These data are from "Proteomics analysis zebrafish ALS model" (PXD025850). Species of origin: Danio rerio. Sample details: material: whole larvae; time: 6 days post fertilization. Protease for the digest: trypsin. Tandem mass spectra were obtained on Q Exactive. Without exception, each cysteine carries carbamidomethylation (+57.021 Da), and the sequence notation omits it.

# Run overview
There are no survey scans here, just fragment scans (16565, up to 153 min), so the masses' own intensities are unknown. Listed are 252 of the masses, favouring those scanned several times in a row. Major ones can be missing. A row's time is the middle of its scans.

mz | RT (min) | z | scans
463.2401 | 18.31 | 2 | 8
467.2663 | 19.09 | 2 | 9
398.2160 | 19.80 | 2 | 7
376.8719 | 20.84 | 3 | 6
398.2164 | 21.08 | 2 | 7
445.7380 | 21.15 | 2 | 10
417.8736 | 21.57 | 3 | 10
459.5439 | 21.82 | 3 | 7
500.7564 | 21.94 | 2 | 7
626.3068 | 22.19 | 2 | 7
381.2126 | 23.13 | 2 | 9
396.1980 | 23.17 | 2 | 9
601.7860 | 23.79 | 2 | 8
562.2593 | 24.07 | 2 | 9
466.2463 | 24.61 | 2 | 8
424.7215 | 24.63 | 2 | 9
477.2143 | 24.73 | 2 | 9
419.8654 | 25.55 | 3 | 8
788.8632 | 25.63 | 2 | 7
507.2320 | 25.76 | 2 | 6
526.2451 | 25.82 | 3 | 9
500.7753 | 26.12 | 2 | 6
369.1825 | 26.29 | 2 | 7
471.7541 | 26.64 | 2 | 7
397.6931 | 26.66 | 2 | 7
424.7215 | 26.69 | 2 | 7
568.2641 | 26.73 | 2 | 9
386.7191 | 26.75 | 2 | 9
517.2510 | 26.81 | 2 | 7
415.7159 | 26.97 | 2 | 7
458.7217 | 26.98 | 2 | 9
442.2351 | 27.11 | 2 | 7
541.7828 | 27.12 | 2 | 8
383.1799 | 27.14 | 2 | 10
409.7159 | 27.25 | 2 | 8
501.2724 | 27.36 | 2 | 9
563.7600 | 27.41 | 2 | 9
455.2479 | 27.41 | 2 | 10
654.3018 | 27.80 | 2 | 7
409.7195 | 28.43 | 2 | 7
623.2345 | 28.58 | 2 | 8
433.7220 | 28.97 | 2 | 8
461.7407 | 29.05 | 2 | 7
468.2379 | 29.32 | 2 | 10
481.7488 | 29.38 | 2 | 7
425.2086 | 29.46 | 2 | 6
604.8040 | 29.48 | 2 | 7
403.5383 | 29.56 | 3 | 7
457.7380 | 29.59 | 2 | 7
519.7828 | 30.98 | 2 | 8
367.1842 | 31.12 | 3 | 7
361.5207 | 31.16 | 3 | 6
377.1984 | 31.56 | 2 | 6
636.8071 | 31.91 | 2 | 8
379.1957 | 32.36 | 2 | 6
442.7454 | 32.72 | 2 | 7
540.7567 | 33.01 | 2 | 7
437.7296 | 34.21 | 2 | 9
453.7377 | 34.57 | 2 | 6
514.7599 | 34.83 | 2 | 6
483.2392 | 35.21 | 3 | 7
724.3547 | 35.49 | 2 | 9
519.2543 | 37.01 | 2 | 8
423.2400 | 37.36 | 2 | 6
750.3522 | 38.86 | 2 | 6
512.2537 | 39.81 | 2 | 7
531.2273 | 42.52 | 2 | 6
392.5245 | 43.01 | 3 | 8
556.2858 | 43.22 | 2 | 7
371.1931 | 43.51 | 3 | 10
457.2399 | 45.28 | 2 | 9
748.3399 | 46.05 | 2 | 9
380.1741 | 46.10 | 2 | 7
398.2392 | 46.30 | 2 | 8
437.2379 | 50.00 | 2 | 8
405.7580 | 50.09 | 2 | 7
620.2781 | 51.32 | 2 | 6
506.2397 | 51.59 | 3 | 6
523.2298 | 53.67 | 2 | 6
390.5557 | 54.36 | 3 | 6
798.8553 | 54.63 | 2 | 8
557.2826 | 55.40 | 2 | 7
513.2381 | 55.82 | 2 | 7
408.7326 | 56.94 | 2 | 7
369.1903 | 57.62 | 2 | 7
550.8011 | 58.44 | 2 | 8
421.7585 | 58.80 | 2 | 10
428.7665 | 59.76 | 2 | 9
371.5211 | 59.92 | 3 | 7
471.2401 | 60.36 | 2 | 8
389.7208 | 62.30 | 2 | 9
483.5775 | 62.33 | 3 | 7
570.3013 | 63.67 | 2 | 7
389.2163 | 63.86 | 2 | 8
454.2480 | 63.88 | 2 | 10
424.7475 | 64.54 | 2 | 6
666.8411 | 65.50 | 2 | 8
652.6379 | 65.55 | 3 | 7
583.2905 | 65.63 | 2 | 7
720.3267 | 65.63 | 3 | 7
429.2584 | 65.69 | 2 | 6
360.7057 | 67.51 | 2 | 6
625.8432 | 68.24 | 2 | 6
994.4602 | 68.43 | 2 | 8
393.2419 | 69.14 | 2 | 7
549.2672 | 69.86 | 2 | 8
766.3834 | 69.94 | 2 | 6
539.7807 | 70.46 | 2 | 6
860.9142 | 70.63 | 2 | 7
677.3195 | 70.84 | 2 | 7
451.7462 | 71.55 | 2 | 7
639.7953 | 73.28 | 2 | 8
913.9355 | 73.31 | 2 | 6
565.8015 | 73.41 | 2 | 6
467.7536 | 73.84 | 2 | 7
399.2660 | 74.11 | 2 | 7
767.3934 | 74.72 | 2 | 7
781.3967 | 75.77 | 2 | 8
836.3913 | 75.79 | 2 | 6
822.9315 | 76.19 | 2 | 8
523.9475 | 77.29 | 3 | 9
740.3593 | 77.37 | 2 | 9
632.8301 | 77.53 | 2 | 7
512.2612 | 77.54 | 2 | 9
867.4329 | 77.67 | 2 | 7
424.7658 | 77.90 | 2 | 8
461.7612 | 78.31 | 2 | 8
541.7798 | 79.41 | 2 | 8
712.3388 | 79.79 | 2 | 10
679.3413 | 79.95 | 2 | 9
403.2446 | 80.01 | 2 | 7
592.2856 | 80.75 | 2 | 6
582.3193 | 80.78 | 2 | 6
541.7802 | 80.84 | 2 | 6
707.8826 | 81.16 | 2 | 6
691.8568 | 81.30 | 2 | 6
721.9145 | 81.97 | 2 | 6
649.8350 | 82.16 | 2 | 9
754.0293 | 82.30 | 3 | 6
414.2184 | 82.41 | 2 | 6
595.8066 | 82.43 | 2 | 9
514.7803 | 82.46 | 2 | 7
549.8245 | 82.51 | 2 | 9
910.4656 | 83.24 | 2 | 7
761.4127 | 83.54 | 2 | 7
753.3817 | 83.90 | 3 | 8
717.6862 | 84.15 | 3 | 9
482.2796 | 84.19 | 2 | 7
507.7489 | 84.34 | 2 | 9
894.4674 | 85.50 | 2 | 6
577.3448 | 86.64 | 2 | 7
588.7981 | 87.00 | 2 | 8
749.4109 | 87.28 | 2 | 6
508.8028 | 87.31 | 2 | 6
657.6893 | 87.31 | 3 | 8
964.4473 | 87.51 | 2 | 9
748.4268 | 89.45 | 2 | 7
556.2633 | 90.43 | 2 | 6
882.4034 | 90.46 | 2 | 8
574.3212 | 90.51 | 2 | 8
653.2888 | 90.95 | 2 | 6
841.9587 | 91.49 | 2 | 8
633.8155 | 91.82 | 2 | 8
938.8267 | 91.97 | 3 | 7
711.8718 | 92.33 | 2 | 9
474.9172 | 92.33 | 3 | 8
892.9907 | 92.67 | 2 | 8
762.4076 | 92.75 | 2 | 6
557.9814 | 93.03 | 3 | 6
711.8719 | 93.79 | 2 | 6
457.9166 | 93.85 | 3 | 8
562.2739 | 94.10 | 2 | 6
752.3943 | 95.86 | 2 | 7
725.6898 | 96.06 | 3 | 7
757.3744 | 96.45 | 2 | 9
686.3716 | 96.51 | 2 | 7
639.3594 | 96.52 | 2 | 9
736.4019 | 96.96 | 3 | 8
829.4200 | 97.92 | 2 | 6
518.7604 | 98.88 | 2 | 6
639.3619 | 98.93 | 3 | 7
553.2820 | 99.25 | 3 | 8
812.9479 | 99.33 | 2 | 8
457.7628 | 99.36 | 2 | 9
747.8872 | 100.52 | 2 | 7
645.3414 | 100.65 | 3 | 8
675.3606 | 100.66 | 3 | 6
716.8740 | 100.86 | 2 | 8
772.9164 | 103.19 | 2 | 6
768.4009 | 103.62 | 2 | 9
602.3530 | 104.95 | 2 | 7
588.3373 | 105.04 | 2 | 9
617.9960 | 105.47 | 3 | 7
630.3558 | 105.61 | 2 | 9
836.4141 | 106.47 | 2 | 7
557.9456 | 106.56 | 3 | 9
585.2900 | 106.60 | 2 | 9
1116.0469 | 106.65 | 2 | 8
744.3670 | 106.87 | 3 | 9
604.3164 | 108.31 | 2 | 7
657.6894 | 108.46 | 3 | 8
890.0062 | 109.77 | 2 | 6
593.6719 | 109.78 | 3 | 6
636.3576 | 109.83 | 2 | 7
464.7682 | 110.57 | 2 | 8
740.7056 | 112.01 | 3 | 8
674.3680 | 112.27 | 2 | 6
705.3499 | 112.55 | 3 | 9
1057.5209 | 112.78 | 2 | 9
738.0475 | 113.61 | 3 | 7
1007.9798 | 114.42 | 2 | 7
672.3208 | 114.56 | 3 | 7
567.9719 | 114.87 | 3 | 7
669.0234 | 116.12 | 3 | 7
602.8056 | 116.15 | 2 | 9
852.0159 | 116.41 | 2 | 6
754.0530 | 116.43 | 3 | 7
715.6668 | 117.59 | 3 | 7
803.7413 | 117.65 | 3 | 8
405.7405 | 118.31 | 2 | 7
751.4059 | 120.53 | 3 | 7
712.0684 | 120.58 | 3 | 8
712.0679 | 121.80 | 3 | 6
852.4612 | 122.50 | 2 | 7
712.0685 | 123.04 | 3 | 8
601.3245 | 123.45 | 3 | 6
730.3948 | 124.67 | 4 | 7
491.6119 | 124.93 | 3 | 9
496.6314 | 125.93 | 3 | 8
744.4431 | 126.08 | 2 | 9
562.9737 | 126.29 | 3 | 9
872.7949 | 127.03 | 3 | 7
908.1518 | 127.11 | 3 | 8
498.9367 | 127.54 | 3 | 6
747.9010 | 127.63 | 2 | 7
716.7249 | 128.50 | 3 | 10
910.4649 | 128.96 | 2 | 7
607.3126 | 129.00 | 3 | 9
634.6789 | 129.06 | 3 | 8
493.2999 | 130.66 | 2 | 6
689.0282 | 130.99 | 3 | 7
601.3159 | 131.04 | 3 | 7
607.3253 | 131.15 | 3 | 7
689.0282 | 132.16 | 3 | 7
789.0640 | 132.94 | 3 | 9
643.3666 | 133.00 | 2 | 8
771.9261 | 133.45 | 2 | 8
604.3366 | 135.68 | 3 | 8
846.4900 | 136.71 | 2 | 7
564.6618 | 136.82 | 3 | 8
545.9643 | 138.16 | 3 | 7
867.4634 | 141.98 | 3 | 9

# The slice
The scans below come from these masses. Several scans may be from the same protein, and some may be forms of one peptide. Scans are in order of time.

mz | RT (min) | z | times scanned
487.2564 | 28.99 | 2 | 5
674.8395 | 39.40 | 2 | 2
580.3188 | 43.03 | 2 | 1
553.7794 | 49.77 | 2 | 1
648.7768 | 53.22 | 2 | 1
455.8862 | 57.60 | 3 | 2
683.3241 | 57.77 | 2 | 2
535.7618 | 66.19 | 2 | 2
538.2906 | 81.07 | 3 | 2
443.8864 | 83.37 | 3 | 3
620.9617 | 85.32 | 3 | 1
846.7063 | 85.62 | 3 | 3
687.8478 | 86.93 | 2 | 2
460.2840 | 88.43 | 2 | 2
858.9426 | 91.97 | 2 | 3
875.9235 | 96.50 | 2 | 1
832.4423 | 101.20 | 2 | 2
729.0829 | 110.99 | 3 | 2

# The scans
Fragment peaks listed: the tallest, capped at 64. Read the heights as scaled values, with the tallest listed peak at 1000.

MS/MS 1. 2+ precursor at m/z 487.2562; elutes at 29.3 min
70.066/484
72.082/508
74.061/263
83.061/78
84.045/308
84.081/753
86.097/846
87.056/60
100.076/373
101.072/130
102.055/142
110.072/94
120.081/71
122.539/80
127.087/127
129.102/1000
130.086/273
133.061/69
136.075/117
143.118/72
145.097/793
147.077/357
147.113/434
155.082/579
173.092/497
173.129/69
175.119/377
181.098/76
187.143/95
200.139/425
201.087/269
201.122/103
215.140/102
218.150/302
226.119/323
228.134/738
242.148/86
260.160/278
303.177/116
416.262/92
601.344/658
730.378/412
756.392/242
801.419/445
Likeliest peptide: ATAEGQIQR (99%)
Peak annotations:
y1 175.119
y2 303.177
y3 416.262
y5 601.344
y6 730.378
y7 801.419
b2 173.092
b2-H2O 155.082
b3-H2O 226.119
a2 145.097
immonium T 74.061
immonium E-H2O 84.045
immonium L/I 86.097
immonium Q 101.072
immonium E 102.055

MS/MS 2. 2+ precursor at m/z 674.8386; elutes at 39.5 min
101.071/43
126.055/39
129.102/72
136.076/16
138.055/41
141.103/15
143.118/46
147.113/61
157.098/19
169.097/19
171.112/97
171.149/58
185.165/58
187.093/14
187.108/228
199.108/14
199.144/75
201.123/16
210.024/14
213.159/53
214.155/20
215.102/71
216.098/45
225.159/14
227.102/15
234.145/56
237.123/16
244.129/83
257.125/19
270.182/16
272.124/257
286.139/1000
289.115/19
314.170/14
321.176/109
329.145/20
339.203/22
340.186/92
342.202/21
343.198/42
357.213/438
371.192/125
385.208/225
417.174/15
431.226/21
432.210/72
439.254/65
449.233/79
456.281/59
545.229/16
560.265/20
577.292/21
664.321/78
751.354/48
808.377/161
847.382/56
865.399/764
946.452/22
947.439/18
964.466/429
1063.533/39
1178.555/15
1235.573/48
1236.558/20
Likeliest peptide: IGDVVGGSSQQSSK (99%)
Peak annotations:
y1 147.113
y2 234.145
y3 321.176
y4 449.233
y5 577.292
y6 664.321
y7 751.354
y8 808.377
y9 865.399
y10 964.466
y11 1063.533
y12 1178.555
y13 1235.573
b2 171.112
b3 286.139
b4 385.208
y1-H2O 129.102
y4-H2O 431.226
y4-NH3 432.210
y5-NH3 560.265
y9-H2O 847.382
y10-H2O 946.452
y10-NH3 947.439
a2 143.118
a4 357.213
VG internal 157.098
VV-CO internal 171.149
DV-CO internal 187.108
VV internal 199.144
DV internal 215.102
SQ internal 216.098
QQ internal 257.125
GDV internal 272.124
GGSS internal 289.115
DVV internal 314.170
GDVV internal 371.192
immonium Q 101.071

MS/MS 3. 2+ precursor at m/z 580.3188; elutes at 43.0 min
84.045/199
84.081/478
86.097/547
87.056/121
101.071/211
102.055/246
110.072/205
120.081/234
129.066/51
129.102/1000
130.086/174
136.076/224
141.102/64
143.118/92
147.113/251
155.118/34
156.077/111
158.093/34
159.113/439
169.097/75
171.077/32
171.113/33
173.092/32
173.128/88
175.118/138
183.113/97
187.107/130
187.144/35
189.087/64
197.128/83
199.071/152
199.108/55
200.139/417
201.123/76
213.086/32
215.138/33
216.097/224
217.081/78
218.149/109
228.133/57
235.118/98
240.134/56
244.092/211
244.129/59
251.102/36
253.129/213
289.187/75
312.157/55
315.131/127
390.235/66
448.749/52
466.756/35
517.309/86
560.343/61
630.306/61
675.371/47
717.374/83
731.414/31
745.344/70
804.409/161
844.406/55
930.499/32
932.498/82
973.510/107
Likeliest peptide: NLKEDGITAAK (99%)
Peak annotations:
y1 147.113
y2 218.149
y3 289.187
y4 390.235
y6 560.343
y7 675.371
y8 804.409
y9 932.498
y9 2+ 466.756
b2 228.133
y1-H2O 129.102
y1-NH3 130.086
y2-NH3 201.123
a1 87.056
a2 200.139
TAA internal 244.129
immonium E-H2O 84.045
immonium K-NH3 84.081
immonium L/I 86.097
immonium E 102.055

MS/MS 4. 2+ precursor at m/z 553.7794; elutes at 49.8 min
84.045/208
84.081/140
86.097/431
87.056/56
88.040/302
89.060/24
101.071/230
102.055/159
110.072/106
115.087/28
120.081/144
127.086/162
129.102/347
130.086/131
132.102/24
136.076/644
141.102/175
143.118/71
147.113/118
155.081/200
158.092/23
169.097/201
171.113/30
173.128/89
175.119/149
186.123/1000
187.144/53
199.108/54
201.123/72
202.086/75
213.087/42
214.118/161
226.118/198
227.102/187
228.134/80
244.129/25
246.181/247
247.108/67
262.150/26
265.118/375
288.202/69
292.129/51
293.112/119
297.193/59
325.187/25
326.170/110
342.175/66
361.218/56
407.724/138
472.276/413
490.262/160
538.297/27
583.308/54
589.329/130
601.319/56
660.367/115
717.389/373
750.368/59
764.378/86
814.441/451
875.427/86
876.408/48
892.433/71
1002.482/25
Likeliest peptide: YEPGAVEVSR (99%)
Peak annotations:
y1 175.119
y2 262.150
y3 361.218
y4 490.262
y5 589.329
y6 660.367
y7 717.389
y8 814.441
y8 2+ 407.724
b2 293.112
y1-NH3 158.092
a2 265.118
PGA internal 226.118
GAV internal 228.134
PGAV internal 325.187
immonium E-H2O 84.045
immonium E 102.055
immonium Y 136.076

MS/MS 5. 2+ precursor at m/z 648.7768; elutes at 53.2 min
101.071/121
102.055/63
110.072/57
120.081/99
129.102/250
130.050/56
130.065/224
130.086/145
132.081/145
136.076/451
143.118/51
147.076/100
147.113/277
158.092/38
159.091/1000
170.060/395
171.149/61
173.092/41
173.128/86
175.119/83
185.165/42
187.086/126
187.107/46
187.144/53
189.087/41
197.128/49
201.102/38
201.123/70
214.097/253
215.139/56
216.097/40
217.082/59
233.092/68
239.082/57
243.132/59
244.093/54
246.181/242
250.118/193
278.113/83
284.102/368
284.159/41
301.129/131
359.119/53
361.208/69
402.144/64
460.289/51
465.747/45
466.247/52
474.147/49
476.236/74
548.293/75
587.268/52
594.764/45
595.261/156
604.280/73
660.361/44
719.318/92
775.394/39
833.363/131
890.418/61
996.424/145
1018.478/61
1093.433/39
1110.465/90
Likeliest peptide: WNYNDQDDVK (99%)
Peak annotations:
y1 147.113
y2 246.181
y3 361.208
y4 476.236
y6 719.318
y7 833.363
y8 996.424
y9 1110.465
b2 301.129
y1-H2O 129.102
y1-NH3 130.086
y5-NH3 587.268
y9-NH3 1093.433
b2-NH3 284.102
DQ-CO internal 216.097
DQ internal 244.093
NY-CO internal 250.118
NY internal 278.113
DQD internal 359.119
DQDD internal 474.147
immonium Q 101.071
immonium Y 136.076
immonium W 159.091

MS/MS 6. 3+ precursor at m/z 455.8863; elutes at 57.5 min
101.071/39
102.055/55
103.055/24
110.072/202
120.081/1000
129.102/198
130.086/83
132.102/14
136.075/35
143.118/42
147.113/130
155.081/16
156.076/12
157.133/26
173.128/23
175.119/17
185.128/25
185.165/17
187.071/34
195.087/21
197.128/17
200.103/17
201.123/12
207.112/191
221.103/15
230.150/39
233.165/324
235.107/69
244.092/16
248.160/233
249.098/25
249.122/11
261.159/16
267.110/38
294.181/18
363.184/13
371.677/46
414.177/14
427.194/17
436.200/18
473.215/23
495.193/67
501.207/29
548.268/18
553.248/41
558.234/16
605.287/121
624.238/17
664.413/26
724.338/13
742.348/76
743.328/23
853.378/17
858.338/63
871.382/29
Likeliest peptide: FISFEHGGQDTK (99%)
Peak annotations:
y1 147.113
y2 248.160
y3 363.184
y5 548.268
y6 605.287
y7 742.348
y7 2+ 371.677
y8 871.382
y8 2+ 436.200
y10 2+ 553.248
b2 261.159
y1-H2O 129.102
y1-NH3 130.086
y2-H2O 230.150
y7-H2O 724.338
y8-H2O 853.378
y8-H2O 2+ 427.194
a2 233.165
IS-CO internal 173.128
HG internal 195.087
IS internal 201.123
SF-CO internal 207.112
SF internal 235.107
QD internal 244.092
EH-H2O internal 249.098
EH internal 267.110
FEH internal 414.177
SFEH internal 501.207
immonium Q 101.071
immonium E 102.055
immonium H 110.072
immonium F 120.081

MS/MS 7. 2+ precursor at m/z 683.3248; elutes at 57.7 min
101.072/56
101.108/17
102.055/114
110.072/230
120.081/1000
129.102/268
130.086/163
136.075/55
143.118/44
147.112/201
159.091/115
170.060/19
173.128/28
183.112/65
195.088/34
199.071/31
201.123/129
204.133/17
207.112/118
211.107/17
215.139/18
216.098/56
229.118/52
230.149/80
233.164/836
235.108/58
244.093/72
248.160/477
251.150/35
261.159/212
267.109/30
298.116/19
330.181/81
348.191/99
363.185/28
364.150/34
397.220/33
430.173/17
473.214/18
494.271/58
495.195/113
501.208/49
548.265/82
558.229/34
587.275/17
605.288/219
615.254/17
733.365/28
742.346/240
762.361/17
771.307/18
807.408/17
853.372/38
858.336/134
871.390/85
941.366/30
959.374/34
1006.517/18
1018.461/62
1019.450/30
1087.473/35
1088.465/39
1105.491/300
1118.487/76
The same neutral mass as scan 6, in a different charge state and at about the same time. The peaks in common include scan 6's b2, y1, y2, y3, y5, y6, y7 and y8.
Likeliest peptide: FISFEHGGQDTK (99%)
Peak annotations:
y1 147.112
y2 248.160
y3 363.185
y5 548.265
y6 605.288
y7 742.346
y8 871.390
y9 1018.461
y10 1105.491
b2 261.159
b3 348.191
b10 1118.487
y1-H2O 129.102
y1-NH3 130.086
y2-H2O 230.149
y6-H2O 587.275
y8-H2O 853.372
y10-H2O 1087.473
y10-NH3 1088.465
b3-H2O 330.181
a2 233.164
IS-CO internal 173.128
IS-H2O internal 183.112
HG internal 195.088
IS internal 201.123
SF-CO internal 207.112
QD-CO internal 216.098
SF internal 235.108
QD internal 244.093
EH internal 267.109
SFE internal 364.150
SFEH internal 501.208
immonium Q 101.072
immonium K 101.108
immonium E 102.055
immonium H 110.072
immonium F 120.081

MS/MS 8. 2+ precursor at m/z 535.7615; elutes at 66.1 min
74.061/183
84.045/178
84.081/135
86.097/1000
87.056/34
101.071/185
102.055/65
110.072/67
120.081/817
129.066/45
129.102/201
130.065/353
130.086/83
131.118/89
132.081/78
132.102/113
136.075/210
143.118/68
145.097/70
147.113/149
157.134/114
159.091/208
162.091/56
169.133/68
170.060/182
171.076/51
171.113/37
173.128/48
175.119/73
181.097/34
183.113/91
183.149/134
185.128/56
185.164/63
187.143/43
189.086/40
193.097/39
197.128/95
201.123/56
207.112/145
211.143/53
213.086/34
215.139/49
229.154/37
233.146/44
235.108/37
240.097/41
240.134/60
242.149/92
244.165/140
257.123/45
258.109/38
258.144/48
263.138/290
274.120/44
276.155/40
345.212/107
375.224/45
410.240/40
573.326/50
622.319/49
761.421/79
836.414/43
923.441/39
Likeliest peptide: FSTSSWVEK (99%)
Peak annotations:
y1 147.113
y2 276.155
y3 375.224
y7 836.414
y8 923.441
b2 235.108
y1-H2O 129.102
y1-NH3 130.086
y2-H2O 258.144
a2 207.112
immonium T 74.061
immonium E-H2O 84.045
immonium K-NH3 84.081
immonium E 102.055
immonium F 120.081
immonium W 159.091

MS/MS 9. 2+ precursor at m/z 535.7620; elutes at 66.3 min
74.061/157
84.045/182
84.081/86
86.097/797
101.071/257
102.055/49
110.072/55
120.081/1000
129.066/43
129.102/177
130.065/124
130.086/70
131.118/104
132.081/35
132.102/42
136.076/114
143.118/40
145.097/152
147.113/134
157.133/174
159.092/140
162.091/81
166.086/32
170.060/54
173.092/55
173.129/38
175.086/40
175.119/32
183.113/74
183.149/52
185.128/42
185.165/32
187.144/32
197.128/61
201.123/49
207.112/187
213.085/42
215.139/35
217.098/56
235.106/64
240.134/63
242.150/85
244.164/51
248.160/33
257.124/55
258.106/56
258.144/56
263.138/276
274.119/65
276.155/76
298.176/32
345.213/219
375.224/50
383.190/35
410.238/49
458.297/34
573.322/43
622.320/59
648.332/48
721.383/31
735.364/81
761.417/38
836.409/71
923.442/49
Same precursor as scan 8 and at about the same time. Shared peaks include that scan's b2, y1, y2, y3, y7 and y8.
Likeliest peptide: FSTSSWVEK (99%)
Peak annotations:
y1 147.113
y2 276.155
y3 375.224
y5 648.332
y6 735.364
y7 836.409
y8 923.442
b2 235.106
y1-H2O 129.102
y1-NH3 130.086
y2-H2O 258.144
b2-H2O 217.098
a2 207.112
immonium T 74.061
immonium E-H2O 84.045
immonium K-NH3 84.081
immonium E 102.055
immonium F 120.081
immonium W 159.092

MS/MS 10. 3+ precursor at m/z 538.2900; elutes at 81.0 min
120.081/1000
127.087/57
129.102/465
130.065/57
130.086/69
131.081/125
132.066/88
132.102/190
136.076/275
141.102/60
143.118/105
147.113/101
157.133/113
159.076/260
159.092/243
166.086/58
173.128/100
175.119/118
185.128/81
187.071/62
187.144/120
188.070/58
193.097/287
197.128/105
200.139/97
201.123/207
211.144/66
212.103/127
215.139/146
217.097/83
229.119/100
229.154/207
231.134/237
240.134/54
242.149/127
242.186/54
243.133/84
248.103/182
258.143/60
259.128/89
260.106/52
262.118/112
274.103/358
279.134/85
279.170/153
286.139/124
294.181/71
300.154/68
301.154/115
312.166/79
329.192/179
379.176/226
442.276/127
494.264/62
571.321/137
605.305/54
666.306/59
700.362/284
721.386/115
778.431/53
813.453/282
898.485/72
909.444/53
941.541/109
Likeliest peptide: TGDLGDIKIEELPGR (99%)
Peak annotations:
y1 175.119
y3 329.192
y4 442.276
y5 571.321
y6 700.362
y7 813.453
y8 941.541
b2 159.076
b3 274.103
y3-NH3 312.166
a2 131.081
GDL internal 286.139

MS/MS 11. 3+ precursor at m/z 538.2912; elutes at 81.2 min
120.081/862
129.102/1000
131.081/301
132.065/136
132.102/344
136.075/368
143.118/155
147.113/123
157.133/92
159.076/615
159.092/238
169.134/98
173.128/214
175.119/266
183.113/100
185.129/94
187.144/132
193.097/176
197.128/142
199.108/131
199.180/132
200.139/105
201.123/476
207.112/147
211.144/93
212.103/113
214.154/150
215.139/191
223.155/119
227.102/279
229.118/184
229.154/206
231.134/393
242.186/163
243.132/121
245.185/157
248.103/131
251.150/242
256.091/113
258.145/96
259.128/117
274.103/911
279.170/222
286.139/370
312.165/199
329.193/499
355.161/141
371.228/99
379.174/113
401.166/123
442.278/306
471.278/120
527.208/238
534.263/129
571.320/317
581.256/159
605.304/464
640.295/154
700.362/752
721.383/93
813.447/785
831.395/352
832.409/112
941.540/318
Same precursor as scan 10 and at about the same time. Recurring here: that scan's b3, y1, y3, y4, y5, y6, y7 and y8.
Likeliest peptide: TGDLGDIKIEELPGR (99%)
Peak annotations:
y1 175.119
y3 329.193
y4 442.278
y5 571.320
y6 700.362
y7 813.447
y8 941.540
y8 2+ 471.278
b2 159.076
b3 274.103
y3-NH3 312.165
b3-H2O 256.091
a2 131.081
GDL internal 286.139
KIE internal 371.228
DLGD internal 401.166

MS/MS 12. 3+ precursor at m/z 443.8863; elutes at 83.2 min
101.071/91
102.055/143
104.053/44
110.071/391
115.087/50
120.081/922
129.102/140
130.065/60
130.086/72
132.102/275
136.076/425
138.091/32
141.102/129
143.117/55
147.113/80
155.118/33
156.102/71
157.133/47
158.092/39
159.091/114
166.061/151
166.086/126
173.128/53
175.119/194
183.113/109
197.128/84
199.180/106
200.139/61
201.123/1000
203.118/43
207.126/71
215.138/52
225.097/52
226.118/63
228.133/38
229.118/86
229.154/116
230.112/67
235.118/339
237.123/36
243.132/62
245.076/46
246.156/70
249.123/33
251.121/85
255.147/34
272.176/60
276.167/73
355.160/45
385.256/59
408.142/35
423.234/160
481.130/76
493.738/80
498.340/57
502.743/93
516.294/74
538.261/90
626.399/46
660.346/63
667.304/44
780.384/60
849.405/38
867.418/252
Likeliest peptide: DLPHSLEDFTR (99%)
Peak annotations:
y1 175.119
y2 276.167
y3 423.234
y4 538.261
y5 667.304
y6 780.384
y7 867.418
y8 2+ 502.743
b2 229.118
y1-NH3 158.092
y3-H2O 2+ 203.118
y7-H2O 849.405
y8-H2O 2+ 493.738
a2 201.123
LE-CO internal 215.138
HS internal 225.097
PH internal 235.118
LE internal 243.132
ED internal 245.076
FT internal 249.123
immonium E 102.055
immonium H 110.071
immonium F 120.081

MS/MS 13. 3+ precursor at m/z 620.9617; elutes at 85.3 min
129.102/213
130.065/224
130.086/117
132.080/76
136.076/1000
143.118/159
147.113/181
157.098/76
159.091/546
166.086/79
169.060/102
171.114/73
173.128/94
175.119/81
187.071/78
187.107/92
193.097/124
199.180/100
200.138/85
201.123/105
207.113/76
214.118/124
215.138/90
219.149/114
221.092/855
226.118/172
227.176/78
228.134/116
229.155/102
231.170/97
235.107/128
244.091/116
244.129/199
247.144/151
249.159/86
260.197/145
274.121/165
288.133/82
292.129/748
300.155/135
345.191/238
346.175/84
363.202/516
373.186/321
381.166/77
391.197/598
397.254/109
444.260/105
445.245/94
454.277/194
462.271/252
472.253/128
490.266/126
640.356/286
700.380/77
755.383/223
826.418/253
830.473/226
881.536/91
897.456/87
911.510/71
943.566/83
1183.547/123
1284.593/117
Likeliest peptide: YGAVWTGDNAADWGHLK (99%)
Peak annotations:
y1 147.113
y2 260.197
y3 397.254
y4 454.277
y5 640.356
y6 755.383
y7 826.418
y8 897.456
y11 1183.547
y12 1284.593
b2 221.092
b3 292.129
b4 391.197
y1-H2O 129.102
y1-NH3 130.086
b3-H2O 274.121
b4-H2O 373.186
a2 193.097
a4 363.202
AV-CO internal 143.118
AV internal 171.114
AD internal 187.071
GAV internal 228.134
WT internal 288.133
WGH internal 381.166
immonium Y 136.076
immonium W 159.091

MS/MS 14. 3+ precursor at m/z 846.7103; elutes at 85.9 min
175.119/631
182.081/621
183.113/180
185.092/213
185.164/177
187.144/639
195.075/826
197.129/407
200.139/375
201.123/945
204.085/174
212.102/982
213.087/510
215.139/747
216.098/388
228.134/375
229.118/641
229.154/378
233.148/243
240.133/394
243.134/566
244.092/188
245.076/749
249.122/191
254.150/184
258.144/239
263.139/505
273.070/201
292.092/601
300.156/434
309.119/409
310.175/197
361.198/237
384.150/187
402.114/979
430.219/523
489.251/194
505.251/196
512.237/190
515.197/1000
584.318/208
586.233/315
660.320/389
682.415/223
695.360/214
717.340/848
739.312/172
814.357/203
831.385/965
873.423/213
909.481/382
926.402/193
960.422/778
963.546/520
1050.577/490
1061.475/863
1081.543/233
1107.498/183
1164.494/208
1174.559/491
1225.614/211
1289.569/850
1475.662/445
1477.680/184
Likeliest peptide: NPNGDEGLEHWDLTENGGNQWR (90%)
Peak annotations:
y1 175.119
y2 361.198
y3 489.251
y5 660.320
y6 717.340
y7 831.385
y8 960.422
y9 1061.475
y10 1174.559
y12 1475.662
b2 212.102
b13 2+ 739.312
y7-NH3 814.357
b2-NH3 195.075
b3-NH3 309.119
EGL internal 300.156
PNGD internal 384.150

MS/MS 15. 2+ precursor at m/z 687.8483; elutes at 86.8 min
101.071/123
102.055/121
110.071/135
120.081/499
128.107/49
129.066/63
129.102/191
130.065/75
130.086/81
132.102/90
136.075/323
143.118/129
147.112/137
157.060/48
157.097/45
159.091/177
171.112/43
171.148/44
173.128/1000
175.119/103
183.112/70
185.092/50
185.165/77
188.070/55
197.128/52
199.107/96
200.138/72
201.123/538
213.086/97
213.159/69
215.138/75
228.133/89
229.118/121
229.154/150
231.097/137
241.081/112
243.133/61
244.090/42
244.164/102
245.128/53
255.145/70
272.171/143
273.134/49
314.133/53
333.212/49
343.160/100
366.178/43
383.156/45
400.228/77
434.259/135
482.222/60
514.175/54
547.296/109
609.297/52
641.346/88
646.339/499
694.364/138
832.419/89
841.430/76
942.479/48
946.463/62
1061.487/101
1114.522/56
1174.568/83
Likeliest peptide: SILDNWPDTSVK (99%)
Peak annotations:
y1 147.112
y3 333.212
y4 434.259
y6 646.339
y7 832.419
y8 946.463
y9 1061.487
y10 1174.568
b2 201.123
y1-H2O 129.102
y1-NH3 130.086
y2-NH3 229.154
b2-H2O 183.112
a2 173.128
PD-CO internal 185.092
PD internal 213.086
LD internal 229.118
PDT internal 314.133
LDN internal 343.160
immonium W 159.091

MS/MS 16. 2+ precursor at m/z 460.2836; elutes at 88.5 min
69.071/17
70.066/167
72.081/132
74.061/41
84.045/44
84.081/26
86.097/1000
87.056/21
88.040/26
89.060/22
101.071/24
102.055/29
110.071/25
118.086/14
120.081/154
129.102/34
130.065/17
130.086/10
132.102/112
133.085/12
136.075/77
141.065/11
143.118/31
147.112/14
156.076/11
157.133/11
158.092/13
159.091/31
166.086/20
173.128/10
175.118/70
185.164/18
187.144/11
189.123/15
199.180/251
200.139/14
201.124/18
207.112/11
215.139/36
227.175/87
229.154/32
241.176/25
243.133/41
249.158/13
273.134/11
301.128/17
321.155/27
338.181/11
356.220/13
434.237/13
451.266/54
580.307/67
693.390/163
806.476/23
Likeliest peptide: LLLELYR (99%)
Peak annotations:
y1 175.118
y2 338.181
y3 451.266
y4 580.307
y5 693.390
y6 806.476
b2 227.175
y1-NH3 158.092
y2-NH3 321.155
y3-NH3 434.237
a2 199.180
LE-CO internal 215.139
LE internal 243.133
LLE internal 356.220
immonium E-H2O 84.045
immonium L/I 86.097
immonium E 102.055
immonium Y 136.075

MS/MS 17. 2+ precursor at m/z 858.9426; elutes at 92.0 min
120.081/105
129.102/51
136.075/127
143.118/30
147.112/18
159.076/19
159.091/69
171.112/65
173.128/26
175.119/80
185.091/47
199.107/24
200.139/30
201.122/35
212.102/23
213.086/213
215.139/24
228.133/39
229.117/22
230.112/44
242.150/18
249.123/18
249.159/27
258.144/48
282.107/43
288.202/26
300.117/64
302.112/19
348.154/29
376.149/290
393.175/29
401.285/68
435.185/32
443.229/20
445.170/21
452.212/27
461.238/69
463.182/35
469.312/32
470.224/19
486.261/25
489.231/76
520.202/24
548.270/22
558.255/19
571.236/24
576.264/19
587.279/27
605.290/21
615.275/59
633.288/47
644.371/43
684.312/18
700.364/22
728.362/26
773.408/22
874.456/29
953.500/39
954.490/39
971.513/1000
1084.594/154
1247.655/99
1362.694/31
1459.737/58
Likeliest peptide: IGSPDYLPTEQDILR (99%)
Peak annotations:
y1 175.119
y2 288.202
y3 401.285
y5 644.371
y6 773.408
y7 874.456
y8 971.513
y8 2+ 486.261
y9 1084.594
y10 1247.655
y11 1362.694
y12 1459.737
b2 171.112
b3 258.144
b5 470.224
b6 633.288
y8-H2O 953.500
y8-NH3 954.490
b5-H2O 452.212
b6-H2O 615.275
b7-H2O 728.362
a2 143.118
a6 605.290
SP internal 185.091
PT internal 199.107
DI-CO internal 201.122
PD internal 213.086
DI internal 229.117
SPD-H2O internal 282.107
SPD internal 300.117
PDY internal 376.149
SPDY internal 463.182
PDYL internal 489.231
PTEQD internal 571.236
immonium Y 136.075

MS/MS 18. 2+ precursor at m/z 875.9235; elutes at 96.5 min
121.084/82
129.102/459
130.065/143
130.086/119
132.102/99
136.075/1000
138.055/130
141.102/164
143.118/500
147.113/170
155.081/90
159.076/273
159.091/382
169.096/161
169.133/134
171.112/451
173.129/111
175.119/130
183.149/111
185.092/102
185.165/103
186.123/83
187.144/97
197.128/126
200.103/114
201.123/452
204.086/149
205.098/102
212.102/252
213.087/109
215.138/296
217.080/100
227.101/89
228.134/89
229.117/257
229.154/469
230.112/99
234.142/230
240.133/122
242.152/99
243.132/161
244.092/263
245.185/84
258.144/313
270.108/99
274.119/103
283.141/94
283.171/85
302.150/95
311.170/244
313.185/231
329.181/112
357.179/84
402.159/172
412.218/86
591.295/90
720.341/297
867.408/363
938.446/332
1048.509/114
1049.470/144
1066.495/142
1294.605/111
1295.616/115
Likeliest peptide: VASAQDLQAFEDELSK (90%)
Peak annotations:
y1 147.113
y2 234.142
y5 591.295
y6 720.341
y7 867.408
y8 938.446
y9 1066.495
y11 1294.605
b2 171.112
b3 258.144
b4 329.181
y1-H2O 129.102
y1-NH3 130.086
y9-NH3 1049.470
b3-H2O 240.133
b4-H2O 311.170
a2 143.118
ASA-H2O internal 212.102
ASA internal 230.112
LQA internal 313.185
SAQD internal 402.159
y11 isotope 1295.616

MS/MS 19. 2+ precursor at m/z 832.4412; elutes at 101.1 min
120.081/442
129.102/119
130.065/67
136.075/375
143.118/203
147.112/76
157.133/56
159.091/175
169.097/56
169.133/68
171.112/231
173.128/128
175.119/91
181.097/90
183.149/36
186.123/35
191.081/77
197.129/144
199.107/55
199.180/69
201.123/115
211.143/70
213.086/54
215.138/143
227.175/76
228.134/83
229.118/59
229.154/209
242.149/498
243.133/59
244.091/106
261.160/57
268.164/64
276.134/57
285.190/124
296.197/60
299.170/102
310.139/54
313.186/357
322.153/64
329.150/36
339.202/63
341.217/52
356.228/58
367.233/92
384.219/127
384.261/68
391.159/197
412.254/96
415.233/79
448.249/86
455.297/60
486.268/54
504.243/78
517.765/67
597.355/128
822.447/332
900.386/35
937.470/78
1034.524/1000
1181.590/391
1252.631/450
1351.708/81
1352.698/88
Likeliest peptide: GLAAVAFPDGAFVSVSR (99%)
Peak annotations:
y1 175.119
y4 448.249
y8 822.447
y9 937.470
y10 1034.524
y10 2+ 517.765
y11 1181.590
y12 1252.631
b2 171.112
b3 242.149
b4 313.186
b5 412.254
a2 143.118
a4 285.190
a5 384.261
PD internal 213.086
DGA internal 244.091
GAF internal 276.134
DGAF internal 391.159
VAFP internal 415.233
immonium F 120.081

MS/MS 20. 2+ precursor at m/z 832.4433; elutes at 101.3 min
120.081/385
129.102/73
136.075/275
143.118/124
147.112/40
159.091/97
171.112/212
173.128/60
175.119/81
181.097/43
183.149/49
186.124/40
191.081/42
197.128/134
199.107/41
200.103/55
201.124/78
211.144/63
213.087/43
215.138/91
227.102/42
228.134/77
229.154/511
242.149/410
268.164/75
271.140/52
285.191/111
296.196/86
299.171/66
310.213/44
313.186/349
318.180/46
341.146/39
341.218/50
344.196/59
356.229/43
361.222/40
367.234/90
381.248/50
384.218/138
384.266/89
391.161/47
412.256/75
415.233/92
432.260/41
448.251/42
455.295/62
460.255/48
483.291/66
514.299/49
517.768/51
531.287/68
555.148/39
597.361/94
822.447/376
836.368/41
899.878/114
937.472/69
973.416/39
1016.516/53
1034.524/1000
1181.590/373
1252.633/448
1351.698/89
The same precursor as scan 19 and at about the same time. Recurring here: that scan's y1, y4, y8, y9, y10, y10 2+, y11 and y12.
Likeliest peptide: GLAAVAFPDGAFVSVSR (99%)
Peak annotations:
y1 175.119
y3 361.222
y4 448.251
y8 822.447
y9 937.472
y10 1034.524
y10 2+ 517.768
y11 1181.590
y12 1252.633
y13 1351.698
b2 171.112
b3 242.149
b4 313.186
b5 412.256
b6 483.291
y3-NH3 344.196
y10-H2O 1016.516
a2 143.118
a4 285.191
a6 455.295
PD internal 213.087
VAF internal 318.180
PDGA internal 341.146
DGAF internal 391.161
VAFP internal 415.233
immonium F 120.081

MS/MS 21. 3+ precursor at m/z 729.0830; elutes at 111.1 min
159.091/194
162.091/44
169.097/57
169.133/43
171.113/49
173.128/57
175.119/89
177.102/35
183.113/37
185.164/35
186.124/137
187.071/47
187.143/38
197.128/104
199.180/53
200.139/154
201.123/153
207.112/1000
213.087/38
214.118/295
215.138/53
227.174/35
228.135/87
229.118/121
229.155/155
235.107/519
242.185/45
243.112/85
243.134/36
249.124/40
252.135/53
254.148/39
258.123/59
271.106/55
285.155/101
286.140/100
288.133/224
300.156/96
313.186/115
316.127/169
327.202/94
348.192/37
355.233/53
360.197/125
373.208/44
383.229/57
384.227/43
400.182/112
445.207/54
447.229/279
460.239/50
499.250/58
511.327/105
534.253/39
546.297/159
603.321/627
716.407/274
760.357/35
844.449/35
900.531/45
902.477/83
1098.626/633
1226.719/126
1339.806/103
Likeliest peptide: SFLDAVNVIKPTAIIGVSGAGR (99%)
Peak annotations:
y1 175.119
y4 360.197
y5 447.229
y6 546.297
y7 603.321
y8 716.407
y10 900.531
y12 1098.626
y13 1226.719
y14 1339.806
b2 235.107
b3 348.192
b5 534.253
b4-H2O 445.207
a2 207.112
AV internal 171.113
VN-CO internal 186.124
DA internal 187.071
II-CO internal 199.180
LD-CO internal 201.123
VN internal 214.118
II internal 227.174
LD internal 229.118
IK internal 242.185
AVN internal 285.155
DAV internal 286.140
LDA internal 300.156
VNV internal 313.186
NVI internal 327.202
AIIG internal 355.233
PTAI internal 383.229
AVNV internal 384.227
DAVN internal 400.182

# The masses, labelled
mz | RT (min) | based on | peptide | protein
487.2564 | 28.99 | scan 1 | ATAEGQIQR | ganabb
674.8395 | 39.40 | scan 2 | IGDVVGGSSQQSSK | plaa
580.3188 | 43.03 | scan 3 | NLKEDGITAAK | gnao1a
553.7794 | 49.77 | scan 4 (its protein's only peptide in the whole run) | YEPGAVEVSR | tmem38a (rests on one peptide)
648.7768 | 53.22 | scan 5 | WNYNDQDDVK | ganabb
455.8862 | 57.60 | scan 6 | FISFEHGGQDTK | fbxo2
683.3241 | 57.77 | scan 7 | FISFEHGGQDTK | fbxo2
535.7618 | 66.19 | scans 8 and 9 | FSTSSWVEK | ganabb
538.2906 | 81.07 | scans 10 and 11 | TGDLGDIKIEELPGR | plaa
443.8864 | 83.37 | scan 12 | DLPHSLEDFTR | hsd17b10
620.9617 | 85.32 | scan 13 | YGAVWTGDNAADWGHLK | ganabb
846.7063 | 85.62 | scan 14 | NPNGDEGLEHWDLTENGGNQWR | fbxo2
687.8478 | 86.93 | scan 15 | SILDNWPDTSVK | me2
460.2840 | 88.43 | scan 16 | LLLELYR | ganabb
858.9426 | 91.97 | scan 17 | IGSPDYLPTEQDILR | a variant or close relative of gnao1a
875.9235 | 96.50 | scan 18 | VASAQDLQAFEDELSK | plaa
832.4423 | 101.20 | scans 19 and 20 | GLAAVAFPDGAFVSVSR | plaa
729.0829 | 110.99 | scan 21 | SFLDAVNVIKPTAIIGVSGAGR | me2

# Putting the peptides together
- Scans 1, 5, 8, 9, 13 and 16: 5 peptides of Neutral alpha-glucosidase AB (ganabb, F1Q6Z9). These scans cover residues 81-87, 394-403, 574-582, 603-619 and 875-883 of its 941 residues.
- Scans 2, 10, 11, 18, 19 and 20: 4 peptides of Phospholipase A-2-activating protein (plaa, Q7SXM2). These scans cover residues 22-38, 304-319, 326-340 and 377-390 of its 798 residues.
- Scans 3 and 17: 2 peptides of Guanine nucleotide-binding protein G(o) subunit alpha (gnao1a, F8W442) or of its close relatives.
- Scans 6, 7 and 14: 2 peptides of F-box only protein 2 (fbxo2, B0BLX4). These scans cover residues 8-29 and 147-158 of its 177 residues.
- Scans 15 and 21: 2 peptides of NAD-dependent malic enzyme, mitochondrial isoform X1 (me2, A0AC58JIG3). These scans cover residues 145-156 and 375-396 of its 581 residues.